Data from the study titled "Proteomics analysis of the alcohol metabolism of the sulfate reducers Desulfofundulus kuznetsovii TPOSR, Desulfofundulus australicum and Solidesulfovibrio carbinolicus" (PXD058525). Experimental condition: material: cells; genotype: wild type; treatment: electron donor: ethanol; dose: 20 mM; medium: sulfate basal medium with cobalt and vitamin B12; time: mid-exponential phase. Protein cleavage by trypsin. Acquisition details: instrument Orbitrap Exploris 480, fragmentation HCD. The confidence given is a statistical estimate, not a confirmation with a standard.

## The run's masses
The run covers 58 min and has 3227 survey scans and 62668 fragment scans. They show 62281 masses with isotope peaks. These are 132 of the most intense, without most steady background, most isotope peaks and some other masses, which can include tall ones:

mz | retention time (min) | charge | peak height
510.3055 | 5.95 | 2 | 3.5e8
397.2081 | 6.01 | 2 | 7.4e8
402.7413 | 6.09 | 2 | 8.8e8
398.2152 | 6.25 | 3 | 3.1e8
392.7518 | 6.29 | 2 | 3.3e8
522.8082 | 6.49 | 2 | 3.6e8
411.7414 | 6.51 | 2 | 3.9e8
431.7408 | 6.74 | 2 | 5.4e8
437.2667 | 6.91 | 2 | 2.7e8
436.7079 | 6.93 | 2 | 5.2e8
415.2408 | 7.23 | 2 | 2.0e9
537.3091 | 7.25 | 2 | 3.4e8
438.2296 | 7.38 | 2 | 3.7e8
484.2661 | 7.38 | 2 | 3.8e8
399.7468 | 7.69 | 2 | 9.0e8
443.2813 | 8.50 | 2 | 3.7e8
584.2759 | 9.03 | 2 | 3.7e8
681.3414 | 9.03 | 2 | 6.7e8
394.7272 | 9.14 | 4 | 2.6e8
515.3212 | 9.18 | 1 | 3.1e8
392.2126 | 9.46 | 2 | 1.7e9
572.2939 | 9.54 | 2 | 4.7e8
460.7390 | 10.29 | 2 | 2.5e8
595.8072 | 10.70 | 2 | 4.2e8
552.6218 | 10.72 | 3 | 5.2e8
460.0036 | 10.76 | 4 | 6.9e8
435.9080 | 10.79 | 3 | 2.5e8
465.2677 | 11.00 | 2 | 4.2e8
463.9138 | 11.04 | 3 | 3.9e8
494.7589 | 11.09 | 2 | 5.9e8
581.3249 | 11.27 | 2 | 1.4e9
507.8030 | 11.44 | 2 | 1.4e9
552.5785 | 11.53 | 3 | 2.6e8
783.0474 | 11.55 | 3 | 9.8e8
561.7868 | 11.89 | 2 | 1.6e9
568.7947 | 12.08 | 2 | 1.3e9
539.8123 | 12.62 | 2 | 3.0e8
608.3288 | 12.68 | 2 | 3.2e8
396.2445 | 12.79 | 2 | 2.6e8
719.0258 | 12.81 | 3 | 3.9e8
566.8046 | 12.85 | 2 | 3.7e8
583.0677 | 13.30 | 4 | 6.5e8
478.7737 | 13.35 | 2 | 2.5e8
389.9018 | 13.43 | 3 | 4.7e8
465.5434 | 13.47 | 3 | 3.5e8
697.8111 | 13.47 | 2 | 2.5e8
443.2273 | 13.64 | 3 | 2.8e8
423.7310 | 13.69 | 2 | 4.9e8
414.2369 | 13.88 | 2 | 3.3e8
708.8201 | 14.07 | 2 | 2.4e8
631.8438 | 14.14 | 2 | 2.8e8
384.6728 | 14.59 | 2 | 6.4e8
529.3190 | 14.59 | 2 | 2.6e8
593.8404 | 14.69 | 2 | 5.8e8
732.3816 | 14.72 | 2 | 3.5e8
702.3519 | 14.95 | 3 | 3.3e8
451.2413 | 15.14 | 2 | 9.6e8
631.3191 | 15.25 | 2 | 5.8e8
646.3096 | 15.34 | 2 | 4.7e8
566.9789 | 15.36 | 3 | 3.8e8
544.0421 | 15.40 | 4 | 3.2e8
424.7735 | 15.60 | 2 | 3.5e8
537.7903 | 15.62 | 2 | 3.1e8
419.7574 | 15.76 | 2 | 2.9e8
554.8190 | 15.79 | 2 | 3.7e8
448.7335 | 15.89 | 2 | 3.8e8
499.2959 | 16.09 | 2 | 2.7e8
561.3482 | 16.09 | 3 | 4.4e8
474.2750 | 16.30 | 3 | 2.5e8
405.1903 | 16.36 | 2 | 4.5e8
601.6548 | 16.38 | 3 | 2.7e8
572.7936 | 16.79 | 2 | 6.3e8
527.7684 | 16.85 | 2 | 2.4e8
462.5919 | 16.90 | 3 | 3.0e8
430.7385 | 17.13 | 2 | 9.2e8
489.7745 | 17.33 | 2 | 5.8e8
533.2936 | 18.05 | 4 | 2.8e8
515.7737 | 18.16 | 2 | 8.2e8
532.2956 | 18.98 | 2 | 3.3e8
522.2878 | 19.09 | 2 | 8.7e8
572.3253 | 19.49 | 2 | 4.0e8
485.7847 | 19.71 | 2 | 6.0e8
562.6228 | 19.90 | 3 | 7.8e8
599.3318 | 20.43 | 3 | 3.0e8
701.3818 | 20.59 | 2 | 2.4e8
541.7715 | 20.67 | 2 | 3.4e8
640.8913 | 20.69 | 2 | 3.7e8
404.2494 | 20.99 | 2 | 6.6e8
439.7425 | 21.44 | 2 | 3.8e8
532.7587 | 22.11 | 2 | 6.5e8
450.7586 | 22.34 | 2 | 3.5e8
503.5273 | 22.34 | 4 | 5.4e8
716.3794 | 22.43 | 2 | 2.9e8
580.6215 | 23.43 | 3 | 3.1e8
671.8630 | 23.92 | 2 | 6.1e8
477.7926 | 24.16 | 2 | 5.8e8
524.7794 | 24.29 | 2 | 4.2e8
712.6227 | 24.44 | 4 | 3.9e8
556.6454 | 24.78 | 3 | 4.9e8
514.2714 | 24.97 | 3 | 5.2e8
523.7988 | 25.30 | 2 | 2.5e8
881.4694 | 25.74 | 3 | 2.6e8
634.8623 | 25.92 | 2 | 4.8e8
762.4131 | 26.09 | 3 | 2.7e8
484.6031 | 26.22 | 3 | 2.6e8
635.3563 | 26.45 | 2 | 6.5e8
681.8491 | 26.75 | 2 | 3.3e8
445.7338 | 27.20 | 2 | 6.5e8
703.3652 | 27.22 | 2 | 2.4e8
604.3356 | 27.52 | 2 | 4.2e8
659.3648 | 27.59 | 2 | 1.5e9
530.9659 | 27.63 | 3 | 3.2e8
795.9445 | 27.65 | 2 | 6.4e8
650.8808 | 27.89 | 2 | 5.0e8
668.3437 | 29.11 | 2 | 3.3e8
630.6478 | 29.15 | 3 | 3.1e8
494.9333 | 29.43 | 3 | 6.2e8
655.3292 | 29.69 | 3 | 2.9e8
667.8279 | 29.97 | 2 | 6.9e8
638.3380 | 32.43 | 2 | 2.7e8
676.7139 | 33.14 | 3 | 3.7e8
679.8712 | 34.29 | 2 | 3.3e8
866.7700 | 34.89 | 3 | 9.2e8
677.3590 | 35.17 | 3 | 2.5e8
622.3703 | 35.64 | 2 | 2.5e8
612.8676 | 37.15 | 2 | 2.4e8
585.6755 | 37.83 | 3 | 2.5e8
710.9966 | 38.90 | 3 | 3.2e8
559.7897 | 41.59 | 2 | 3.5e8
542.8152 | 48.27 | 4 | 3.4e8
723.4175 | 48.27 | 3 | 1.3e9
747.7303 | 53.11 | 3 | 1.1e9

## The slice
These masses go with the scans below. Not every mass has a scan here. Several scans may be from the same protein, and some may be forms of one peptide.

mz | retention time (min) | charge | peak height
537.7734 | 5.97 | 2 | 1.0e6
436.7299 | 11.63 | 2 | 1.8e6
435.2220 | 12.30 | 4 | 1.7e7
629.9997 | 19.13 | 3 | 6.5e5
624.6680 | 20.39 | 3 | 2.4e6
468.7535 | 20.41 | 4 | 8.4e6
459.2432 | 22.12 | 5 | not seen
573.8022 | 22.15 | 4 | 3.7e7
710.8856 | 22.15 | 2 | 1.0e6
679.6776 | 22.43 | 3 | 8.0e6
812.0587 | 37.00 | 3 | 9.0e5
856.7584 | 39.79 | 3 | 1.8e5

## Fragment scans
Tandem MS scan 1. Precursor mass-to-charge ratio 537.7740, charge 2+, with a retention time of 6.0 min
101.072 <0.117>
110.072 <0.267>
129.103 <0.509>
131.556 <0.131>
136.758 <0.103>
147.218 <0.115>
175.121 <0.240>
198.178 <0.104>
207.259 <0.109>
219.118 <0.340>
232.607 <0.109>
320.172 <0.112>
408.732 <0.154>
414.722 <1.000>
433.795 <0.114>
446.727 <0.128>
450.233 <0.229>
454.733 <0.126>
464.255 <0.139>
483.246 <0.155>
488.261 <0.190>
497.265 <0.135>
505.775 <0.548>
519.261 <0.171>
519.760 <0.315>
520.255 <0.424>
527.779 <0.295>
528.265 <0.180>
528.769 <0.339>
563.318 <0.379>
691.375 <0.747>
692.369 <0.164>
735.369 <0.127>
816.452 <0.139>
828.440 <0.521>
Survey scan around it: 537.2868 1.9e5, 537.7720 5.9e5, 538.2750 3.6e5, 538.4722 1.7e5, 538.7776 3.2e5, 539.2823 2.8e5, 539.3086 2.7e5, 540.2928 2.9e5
Matches:
1. M[Oxidation]VHQLSSTR: almost certain, 99%
Peaks accounted for: y1 175.121 | y4 450.233 | y5 563.318 | y6 691.375 | y7 828.440 | y7++ 414.722 | y8++ 464.255 | b3-CH4SO 320.172 | a2 219.118 | parent-CH4SO++ 505.775 | parent-H2O++ 528.769 | Imm-Q 101.072 | Imm-H 110.072

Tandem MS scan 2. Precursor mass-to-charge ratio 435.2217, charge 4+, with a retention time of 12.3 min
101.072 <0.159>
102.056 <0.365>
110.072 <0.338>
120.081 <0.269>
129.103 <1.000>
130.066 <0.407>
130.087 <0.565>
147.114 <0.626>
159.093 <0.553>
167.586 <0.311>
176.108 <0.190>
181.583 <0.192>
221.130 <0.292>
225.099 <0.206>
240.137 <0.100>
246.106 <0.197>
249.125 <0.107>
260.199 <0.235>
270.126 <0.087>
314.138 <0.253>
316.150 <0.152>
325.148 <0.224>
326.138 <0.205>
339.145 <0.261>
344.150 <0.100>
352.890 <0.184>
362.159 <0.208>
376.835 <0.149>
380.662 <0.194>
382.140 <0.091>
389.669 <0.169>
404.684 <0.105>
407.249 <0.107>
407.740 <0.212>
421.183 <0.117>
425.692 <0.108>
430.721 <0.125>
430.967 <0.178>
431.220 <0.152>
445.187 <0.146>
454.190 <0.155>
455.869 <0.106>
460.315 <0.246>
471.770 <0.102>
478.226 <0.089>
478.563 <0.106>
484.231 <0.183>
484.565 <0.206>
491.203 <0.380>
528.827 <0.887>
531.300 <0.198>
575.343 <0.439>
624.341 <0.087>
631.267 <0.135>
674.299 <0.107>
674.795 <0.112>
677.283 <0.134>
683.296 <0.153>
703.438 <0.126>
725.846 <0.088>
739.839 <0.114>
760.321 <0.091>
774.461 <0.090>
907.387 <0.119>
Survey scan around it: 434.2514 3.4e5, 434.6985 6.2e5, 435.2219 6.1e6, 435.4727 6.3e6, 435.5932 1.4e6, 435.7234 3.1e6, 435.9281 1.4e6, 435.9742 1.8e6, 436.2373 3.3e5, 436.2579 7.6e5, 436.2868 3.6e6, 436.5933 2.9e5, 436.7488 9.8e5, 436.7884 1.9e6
Matches:
1. HSHEWTEQKDSLLK: almost certain, 99%
Peaks accounted for: y1 147.114 | y2 260.199 | y4 460.315 | y5 575.343 | y6 703.438 | y9++ 531.300 | y10++ 624.341 | b2 225.099 | b3 362.159 | b3++ 181.583 | b4 491.203 | b4++ 246.106 | b5 677.283 | b5++ 339.145 | b6++ 389.669 | b7++ 454.190 | b11++ 683.296 | b11+++ 455.869 | b12++ 739.839 | y1-H2O 129.103 | y1-NH3 130.087 | y7-H2O++ 407.249 | y7-NH3++ 407.740 | y8-H2O++ 471.770 | b3-H2O 344.150 | b6-H2O 760.321 | b6-H2O++ 380.662 | b7-H2O++ 445.187 | b10-NH3++ 631.267 | b11-H2O++ 674.299 | parent-H2O++++ 430.721 | parent-NH3++++ 430.967 | int(DSL) 316.150 | Imm-Q 101.072 | Imm-E 102.056 | Imm-H 110.072 | Imm-W 159.093 | parent-NH3++++ 13C 431.220 | b11-H2O++ 13C 674.795

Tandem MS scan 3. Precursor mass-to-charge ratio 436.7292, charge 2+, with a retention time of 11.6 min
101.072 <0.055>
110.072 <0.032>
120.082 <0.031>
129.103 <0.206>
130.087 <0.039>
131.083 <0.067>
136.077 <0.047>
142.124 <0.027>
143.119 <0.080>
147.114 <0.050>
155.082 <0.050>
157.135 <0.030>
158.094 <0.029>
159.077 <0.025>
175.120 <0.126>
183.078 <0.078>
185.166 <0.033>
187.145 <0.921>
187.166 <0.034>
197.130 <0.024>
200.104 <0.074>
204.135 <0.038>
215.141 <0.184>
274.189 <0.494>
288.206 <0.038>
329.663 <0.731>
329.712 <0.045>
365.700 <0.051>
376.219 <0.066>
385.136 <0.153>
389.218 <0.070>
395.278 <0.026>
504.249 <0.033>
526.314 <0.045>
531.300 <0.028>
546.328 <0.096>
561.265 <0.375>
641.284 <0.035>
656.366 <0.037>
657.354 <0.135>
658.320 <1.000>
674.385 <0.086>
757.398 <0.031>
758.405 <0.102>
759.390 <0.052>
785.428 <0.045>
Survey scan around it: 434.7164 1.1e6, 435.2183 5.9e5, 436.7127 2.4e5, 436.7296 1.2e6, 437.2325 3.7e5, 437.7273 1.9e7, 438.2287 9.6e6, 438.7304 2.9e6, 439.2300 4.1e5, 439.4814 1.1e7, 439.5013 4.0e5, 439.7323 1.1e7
Matches:
1. TLPGDDVR: almost certain, 99%
Peaks accounted for: y1 175.120 | y2 274.189 | y3 389.218 | y4 504.249 | y5 561.265 | y6 658.320 | y6++ 329.663 | b2 215.141 | y1-NH3 158.094 | b2-H2O 197.130 | a2 187.145 | int(PG) 155.082 | int(PGDD) 385.136

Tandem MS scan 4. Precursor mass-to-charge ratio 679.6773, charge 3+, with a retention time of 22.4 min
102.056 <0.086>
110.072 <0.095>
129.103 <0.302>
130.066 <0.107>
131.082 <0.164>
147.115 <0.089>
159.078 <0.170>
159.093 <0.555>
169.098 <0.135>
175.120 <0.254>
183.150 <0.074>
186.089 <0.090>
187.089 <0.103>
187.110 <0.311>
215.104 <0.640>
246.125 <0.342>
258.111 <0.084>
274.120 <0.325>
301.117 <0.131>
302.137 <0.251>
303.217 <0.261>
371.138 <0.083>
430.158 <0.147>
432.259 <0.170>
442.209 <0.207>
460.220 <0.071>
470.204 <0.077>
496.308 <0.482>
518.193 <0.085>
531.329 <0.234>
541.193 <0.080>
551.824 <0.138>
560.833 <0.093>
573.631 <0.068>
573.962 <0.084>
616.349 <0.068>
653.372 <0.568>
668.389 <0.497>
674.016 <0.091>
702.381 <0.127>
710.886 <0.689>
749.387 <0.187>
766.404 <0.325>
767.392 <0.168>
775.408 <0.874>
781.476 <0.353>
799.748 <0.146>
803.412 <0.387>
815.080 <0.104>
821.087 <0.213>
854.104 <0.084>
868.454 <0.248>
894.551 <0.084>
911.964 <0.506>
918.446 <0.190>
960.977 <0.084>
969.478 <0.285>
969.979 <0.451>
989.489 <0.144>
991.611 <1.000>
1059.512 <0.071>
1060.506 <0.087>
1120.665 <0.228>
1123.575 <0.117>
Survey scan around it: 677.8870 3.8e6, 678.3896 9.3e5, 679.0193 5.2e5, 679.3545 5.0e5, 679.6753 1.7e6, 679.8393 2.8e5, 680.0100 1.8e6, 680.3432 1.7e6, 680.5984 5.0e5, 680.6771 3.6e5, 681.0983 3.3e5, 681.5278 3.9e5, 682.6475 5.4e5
Matches:
1. VDSWEDGQEPILHVEKR: almost certain, 99%
Peaks accounted for: y1 175.120 | y2 303.217 | y3 432.259 | y4 531.329 | y5 668.389 | y6 781.476 | y7 894.551 | y8 991.611 | y8++ 496.308 | y9 1120.665 | y9++ 560.833 | y11++ 653.372 | y12++ 710.886 | y13++ 775.408 | y14++ 868.454 | y15++ 911.964 | y16++ 969.478 | b2 215.104 | b3 302.137 | y9-H2O++ 551.824 | y10-NH3++ 616.349 | y13-H2O++ 766.404 | b4-H2O 470.204 | a2 187.110 | int(GQ) 186.089 | int(SW-CO) 246.125 | int(QE) 258.111 | int(SW) 274.120 | int(DGQ) 301.117 | int(EDGQ) 430.158 | int(DSWE) 518.193 | Imm-E 102.056 | Imm-H 110.072 | Imm-W 159.093 | y16++ 13C 969.979

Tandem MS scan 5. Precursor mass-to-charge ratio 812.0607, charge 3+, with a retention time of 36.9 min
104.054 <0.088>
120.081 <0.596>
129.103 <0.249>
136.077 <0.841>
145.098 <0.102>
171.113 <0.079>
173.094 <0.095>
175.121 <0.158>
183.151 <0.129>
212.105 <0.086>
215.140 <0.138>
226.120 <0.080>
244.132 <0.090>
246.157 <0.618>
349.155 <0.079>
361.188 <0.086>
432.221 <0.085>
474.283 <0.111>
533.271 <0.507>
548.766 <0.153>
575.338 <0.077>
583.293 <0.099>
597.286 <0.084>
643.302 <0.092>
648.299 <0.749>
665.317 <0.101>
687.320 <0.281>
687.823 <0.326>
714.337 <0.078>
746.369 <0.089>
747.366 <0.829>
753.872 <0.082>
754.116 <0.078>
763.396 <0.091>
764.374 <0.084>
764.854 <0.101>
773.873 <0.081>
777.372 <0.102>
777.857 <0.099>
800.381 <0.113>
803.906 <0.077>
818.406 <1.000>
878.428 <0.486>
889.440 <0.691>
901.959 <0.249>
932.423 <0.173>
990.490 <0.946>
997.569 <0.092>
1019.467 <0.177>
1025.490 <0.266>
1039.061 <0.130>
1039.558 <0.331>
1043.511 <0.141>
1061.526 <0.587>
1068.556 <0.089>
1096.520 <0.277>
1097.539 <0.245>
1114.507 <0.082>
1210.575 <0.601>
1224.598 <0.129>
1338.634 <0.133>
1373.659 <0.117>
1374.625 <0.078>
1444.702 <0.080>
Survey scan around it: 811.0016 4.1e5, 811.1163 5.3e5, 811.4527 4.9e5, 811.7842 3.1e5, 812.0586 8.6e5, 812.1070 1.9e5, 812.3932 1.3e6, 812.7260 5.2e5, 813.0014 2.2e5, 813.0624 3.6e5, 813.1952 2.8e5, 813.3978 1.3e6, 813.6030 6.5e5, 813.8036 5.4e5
Matches:
1. GRFITGMDFANYATAAVDTADAR: almost certain, 99%
Peaks accounted for: y1 175.121 | y2 246.157 | y3 361.188 | y4 432.221 | y5 533.271 | y6 648.299 | y7 747.366 | y8 818.406 | y9 889.440 | y10 990.490 | y11 1061.526 | y12 1224.598 | y13 1338.634 | b4 474.283 | b5 575.338 | b7 763.396 | b8 878.428 | b9 1025.490 | b10 1096.520 | b10++ 548.766 | b11 1210.575 | b12++ 687.320 | y8-H2O 800.381 | y11-H2O 1043.511 | b7-NH3 746.369 | b11-NH3++ 597.286 | b13-NH3++ 714.337 | b14-NH3++ 764.854 | int(AT-CO) 145.098 | int(AV) 171.113 | int(AT) 173.094 | int(IT) 215.140 | int(ATA-H2O) 226.120 | int(ATA) 244.132 | int(ANY) 349.155 | Imm-M 104.054 | Imm-F 120.081 | Imm-Y 136.077 | b12++ 13C 687.823

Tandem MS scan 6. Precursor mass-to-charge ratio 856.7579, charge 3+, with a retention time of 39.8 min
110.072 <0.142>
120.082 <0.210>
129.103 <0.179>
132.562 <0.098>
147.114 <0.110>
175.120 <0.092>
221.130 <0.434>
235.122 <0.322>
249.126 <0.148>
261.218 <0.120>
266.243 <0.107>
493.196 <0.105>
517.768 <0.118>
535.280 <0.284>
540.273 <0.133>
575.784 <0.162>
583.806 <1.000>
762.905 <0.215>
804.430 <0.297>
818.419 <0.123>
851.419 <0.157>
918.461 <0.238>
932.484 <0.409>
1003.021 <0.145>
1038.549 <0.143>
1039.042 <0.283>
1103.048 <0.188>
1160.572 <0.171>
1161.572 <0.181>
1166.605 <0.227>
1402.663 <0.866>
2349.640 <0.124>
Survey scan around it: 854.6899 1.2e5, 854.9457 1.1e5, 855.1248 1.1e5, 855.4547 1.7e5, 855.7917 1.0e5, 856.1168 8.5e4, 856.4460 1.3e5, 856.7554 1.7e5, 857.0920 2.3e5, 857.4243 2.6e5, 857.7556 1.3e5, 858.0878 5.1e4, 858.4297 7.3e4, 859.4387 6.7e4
Matches:
1. TFDEAGITAVFLDPHQGGFIEGPK with a sodium ion in place of a proton (+21.982 Da) (unlocalised): about even, 40%
Peaks accounted for: y1 147.114 | y8 804.430 | y9 932.484 | y10++ 535.280 | y11 1166.605 | y11++ 583.806 | y19++ 1003.021 | y20++ 1038.549 | y21++ 1103.048 | y22++ 1160.572 | b2 249.126 | b4 493.196 | b13 1402.663 | y1-H2O 129.103 | a2 221.130 | int(PH) 235.122 | Imm-H 110.072 | Imm-F 120.082 | y20++ 13C 1039.042

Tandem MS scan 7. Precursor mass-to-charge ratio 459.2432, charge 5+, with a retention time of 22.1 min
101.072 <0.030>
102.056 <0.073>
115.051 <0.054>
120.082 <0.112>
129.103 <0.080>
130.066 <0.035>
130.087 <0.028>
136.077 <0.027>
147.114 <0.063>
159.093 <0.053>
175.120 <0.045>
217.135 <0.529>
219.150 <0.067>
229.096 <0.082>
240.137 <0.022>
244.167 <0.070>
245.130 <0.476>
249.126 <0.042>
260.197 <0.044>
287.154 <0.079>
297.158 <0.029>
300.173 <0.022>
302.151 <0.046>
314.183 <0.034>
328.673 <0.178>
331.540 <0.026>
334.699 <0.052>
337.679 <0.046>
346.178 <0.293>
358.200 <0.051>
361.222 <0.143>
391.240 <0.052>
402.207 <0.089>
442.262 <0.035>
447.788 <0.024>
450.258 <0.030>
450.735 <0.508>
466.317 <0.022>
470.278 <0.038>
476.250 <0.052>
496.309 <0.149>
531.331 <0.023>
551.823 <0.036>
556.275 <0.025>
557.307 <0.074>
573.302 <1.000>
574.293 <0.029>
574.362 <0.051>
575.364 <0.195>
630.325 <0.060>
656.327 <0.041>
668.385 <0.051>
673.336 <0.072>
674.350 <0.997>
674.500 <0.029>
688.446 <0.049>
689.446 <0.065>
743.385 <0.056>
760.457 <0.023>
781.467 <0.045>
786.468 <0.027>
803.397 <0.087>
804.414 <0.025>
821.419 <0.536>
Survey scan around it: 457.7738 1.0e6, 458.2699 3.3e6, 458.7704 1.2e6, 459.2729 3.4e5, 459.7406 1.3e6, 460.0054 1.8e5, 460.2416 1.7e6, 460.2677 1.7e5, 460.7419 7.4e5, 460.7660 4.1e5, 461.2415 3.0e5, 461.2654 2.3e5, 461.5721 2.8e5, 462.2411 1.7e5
Relative to scan 4, the neutral mass is about 255.17 Da heavier. Recurring here: scan 4's y1, y4, y5, y6 and y8++. Moved by the same mass: scan 4's b2 to 470.278 (b4 here), b3 to 557.307 (b5 here).
Matches:
1. VRVDSWEDGQEPILHVEKR: highly likely, 90%
Peaks accounted for: y1 175.120 | y4 531.331 | y5 668.385 | y5++ 334.699 | y6 781.467 | y6++ 391.240 | y7++ 447.788 | y8++ 496.309 | b4 470.278 | b5 557.307 | b6 743.385 | y9-H2O++ 551.823 | b2-NH3++ 120.082 | Imm-Q 101.072 | Imm-E 102.056 | Imm-W 159.093

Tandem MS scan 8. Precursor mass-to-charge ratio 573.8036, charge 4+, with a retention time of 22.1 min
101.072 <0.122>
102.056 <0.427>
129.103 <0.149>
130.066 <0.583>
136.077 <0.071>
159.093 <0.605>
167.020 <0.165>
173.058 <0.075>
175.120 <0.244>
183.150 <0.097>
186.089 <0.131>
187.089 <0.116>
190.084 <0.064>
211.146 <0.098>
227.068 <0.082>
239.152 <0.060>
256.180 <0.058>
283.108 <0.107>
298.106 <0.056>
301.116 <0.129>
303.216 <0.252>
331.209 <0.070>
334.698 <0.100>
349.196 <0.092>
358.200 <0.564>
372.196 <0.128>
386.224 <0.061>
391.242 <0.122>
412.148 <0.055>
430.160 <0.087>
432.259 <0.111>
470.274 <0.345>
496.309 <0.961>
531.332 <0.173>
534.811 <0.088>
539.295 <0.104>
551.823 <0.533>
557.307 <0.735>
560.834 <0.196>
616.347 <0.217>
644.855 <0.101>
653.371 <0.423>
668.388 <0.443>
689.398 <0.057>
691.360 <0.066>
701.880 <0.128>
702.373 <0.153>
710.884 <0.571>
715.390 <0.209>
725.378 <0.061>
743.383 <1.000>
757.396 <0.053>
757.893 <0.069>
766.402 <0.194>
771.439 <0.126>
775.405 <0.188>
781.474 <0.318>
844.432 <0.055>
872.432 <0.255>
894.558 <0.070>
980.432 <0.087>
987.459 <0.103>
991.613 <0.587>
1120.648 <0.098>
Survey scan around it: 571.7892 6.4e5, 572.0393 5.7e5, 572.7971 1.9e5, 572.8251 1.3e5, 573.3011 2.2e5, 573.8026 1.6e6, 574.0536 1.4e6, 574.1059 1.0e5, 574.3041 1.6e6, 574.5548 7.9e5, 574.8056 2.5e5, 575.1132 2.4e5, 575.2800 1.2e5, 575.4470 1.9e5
The same neutral mass as scan 7, in a different charge state and at about the same time. The peaks in common include that scan's b6, y1, y4, y5, y5++, y6, y6++ and y8++.
Matches:
1. VRVDSWEDGQEPILHVEKR: almost certain, 99%
Peaks accounted for: y1 175.120 | y2 303.216 | y3 432.259 | y4 531.332 | y5 668.388 | y5++ 334.698 | y6 781.474 | y6++ 391.242 | y7 894.558 | y8 991.613 | y8++ 496.309 | y8+++ 331.209 | y9 1120.648 | y9++ 560.834 | y11++ 653.371 | y12++ 710.884 | y13++ 775.405 | b2 256.180 | b4 470.274 | b5 557.307 | b6 743.383 | b6++ 372.196 | b7 872.432 | b8 987.459 | y9-H2O++ 551.823 | y10-NH3++ 616.347 | y11-NH3++ 644.855 | y12-H2O++ 701.880 | y12-NH3++ 702.373 | y13-H2O++ 766.402 | b2-NH3 239.152 | b5-H2O 539.295 | b6-H2O 725.378 | a6 715.390 | a7 844.432 | int(DG) 173.058 | int(PI-CO) 183.150 | int(GQ) 186.089 | int(PI) 211.146 | int(DGQ) 301.116 | int(EDGQ) 430.160 | int(PILHVE) 689.398 | Imm-Q 101.072 | Imm-E 102.056 | Imm-W 159.093

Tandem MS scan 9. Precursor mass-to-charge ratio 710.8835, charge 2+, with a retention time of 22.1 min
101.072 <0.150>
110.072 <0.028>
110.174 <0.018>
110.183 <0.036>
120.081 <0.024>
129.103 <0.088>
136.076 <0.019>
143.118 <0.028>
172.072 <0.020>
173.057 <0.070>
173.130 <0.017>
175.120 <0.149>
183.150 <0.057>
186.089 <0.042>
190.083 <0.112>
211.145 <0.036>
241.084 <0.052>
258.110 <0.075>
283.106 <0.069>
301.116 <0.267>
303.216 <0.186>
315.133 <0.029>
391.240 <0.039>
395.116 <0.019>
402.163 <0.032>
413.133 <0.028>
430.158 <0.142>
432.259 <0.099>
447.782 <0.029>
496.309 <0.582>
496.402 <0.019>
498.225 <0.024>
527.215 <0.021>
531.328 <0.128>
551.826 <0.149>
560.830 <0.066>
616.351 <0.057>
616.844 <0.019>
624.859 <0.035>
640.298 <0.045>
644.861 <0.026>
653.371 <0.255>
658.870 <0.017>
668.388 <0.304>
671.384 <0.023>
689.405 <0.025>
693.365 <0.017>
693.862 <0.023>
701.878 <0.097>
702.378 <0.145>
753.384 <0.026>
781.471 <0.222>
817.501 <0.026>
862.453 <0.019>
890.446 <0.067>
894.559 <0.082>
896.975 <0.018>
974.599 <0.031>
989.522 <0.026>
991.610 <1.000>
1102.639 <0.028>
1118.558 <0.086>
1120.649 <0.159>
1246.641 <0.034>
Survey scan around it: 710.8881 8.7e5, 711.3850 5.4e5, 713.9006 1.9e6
Against scan 4, the neutral mass is about 616.26 Da lighter. Recurring here: scan 4's y5, y6, y7, y8, y8++, y9, y9++ and y11++.
Matches:
1. DGQEPILHVEKR: almost certain, 99%
Peaks accounted for: y1 175.120 | y2 303.216 | y3 432.259 | y4 531.328 | y5 668.388 | y6 781.471 | y6++ 391.240 | y7 894.559 | y7++ 447.782 | y8 991.610 | y8++ 496.309 | y9 1120.649 | y9++ 560.830 | y10++ 624.859 | y11++ 653.371 | b2 173.057 | b3 301.116 | b4 430.158 | b5 527.215 | b6 640.298 | b7 753.384 | b8 890.446 | b10 1118.558 | b11 1246.641 | y9-H2O 1102.639 | y9-H2O++ 551.826 | y10-NH3++ 616.351 | y11-NH3++ 644.861 | b3-H2O 283.106 | b4-NH3 413.133 | a4 402.163 | a8 862.453 | parent-H2O++ 701.878 | parent-NH3++ 702.378 | int(PI-CO) 183.150 | int(GQ) 186.089 | int(PI) 211.145 | int(QE) 258.110 | int(GQE) 315.133 | int(PILHVE) 689.405 | Imm-Q 101.072 | Imm-H 110.072

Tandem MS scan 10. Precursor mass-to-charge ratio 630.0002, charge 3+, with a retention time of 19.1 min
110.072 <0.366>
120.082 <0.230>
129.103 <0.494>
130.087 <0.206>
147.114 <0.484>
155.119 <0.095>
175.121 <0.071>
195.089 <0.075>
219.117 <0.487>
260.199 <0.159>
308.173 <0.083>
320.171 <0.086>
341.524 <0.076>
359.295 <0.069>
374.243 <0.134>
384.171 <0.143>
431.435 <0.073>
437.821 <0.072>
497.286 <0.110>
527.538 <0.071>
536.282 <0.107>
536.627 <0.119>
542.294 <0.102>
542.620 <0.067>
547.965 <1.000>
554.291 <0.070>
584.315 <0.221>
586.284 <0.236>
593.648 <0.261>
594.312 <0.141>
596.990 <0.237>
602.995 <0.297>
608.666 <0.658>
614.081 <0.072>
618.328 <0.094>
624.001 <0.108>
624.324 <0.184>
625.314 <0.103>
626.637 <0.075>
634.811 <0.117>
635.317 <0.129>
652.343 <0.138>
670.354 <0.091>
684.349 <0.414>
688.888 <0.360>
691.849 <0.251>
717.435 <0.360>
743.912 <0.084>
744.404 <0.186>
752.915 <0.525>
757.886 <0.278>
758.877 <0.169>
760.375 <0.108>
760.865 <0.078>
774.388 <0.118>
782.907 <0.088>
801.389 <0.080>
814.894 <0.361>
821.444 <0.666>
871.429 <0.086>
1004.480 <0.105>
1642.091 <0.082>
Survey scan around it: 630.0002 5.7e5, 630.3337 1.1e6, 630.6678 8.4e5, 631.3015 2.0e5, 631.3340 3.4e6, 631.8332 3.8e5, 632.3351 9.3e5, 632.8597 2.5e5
Matches:
1. M[Oxidation]VHQLSSTRDPVFNLK: almost certain, 99%
Peaks accounted for: y1 147.114 | y2 260.199 | y3 374.243 | y6 717.435 | y12++ 688.888 | y13++ 752.915 | y14++ 821.444 | y14+++ 547.965 | b3 384.171 | b5 625.314 | b10++ 586.284 | b11++ 634.811 | b12++ 684.349 | b13++ 757.886 | b14++ 814.894 | y1-H2O 129.103 | y1-NH3 130.087 | y13-H2O++ 743.912 | y13-NH3++ 744.404 | a2 219.117 | parent-CH4SO+++ 608.666 | parent-H2O+++ 624.001 | parent-NH3+++ 624.324 | Imm-H 110.072 | Imm-F 120.082 | b11++ 13C 635.317

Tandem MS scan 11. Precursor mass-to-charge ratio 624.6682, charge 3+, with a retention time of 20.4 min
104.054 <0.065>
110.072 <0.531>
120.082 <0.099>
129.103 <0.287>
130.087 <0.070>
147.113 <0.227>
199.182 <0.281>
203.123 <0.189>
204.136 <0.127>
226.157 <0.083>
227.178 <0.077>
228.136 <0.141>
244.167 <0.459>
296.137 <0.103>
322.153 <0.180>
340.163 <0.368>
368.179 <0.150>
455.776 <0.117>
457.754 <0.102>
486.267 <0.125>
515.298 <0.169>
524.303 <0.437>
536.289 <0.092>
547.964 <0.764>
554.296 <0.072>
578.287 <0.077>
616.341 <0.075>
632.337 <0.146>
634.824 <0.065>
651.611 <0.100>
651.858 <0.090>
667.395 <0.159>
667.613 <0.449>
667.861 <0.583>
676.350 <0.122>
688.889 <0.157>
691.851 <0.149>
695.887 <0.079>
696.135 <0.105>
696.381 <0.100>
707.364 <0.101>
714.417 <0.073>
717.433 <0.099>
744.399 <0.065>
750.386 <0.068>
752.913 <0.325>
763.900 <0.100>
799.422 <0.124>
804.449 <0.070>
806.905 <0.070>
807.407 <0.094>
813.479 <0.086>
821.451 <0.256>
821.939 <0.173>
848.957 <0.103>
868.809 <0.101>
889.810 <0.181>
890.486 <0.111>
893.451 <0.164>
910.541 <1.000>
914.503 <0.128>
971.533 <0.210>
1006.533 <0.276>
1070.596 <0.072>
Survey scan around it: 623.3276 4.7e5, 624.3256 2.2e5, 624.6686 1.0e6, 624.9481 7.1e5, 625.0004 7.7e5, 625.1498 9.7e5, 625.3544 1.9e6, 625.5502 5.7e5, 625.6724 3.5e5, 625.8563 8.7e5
Against scan 10, the neutral mass is about 16.00 Da lighter. The peaks in common include that scan's y1, y6, y12++, y13++, y14++ and y14+++. Shifted by that mass, divided by the ion's charge: scan 10's b3 to 368.179, b10++ to 578.287, b12++ to 676.350, b14++ to 806.905.
Matches:
1. MVHQLSSTRDPVFNLK: almost certain, 99%
Peaks accounted for: y1 147.113 | y6 717.433 | y11++ 632.337 | y12++ 688.889 | y13++ 752.913 | y14++ 821.451 | y14+++ 547.964 | b3 368.179 | b10++ 578.287 | b12++ 676.350 | b14++ 806.905 | y1-H2O 129.103 | y1-NH3 130.087 | y8-NH3 971.533 | y8-NH3++ 486.267 | y13-NH3++ 744.399 | b6-NH3++ 340.163 | a2 203.123 | Imm-M 104.054 | Imm-H 110.072 | Imm-F 120.082 | b14++ 13C 807.407

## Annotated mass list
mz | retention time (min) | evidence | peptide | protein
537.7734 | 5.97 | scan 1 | M[Oxidation]VHQLSSTR | Acyl-CoA dehydrogenase (A0A4P6HGH3)
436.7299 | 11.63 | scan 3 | TLPGDDVR | Acyl-CoA dehydrogenase (A0A4P6HGH3)
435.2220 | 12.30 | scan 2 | HSHEWTEQKDSLLK | Acyl-CoA dehydrogenase (A0A4P6HGH3)
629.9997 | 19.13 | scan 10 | M[Oxidation]VHQLSSTRDPVFNLK | Acyl-CoA dehydrogenase (A0A4P6HGH3)
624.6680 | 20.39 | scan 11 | MVHQLSSTRDPVFNLK | Acyl-CoA dehydrogenase (A0A4P6HGH3)
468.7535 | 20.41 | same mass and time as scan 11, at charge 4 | MVHQLSSTRDPVFNLK | Acyl-CoA dehydrogenase (A0A4P6HGH3)
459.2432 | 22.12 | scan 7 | VRVDSWEDGQEPILHVEKR | Acyl-CoA dehydrogenase (A0A4P6HGH3)
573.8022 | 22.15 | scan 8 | VRVDSWEDGQEPILHVEKR | Acyl-CoA dehydrogenase (A0A4P6HGH3)
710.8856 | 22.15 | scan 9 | DGQEPILHVEKR | Acyl-CoA dehydrogenase (A0A4P6HGH3)
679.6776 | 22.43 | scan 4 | VDSWEDGQEPILHVEKR | Acyl-CoA dehydrogenase (A0A4P6HGH3)
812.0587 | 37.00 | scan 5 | GRFITGMDFANYATAAVDTADAR | Acyl-CoA dehydrogenase (A0A4P6HGH3)
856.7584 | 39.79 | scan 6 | TFDEAGITAVFLDPHQGGFIEGPK with a sodium ion in place of a proton (+21.982 Da) (unlocalised) (only a guess) | Acyl-CoA dehydrogenase (A0A4P6HGH3), if the peptide is right

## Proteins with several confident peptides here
- Scans 1, 2, 3, 4, 5, 7, 8, 9, 10 and 11: 8 peptides of Acyl-CoA dehydrogenase (C3Y92_01775, A0A4P6HGH3, Solidesulfovibrio carbinolicus). These scans cover residues 6-13, 50-63, 168-209 and 235-250 of its 682 residues. Scan 6 may belong here too.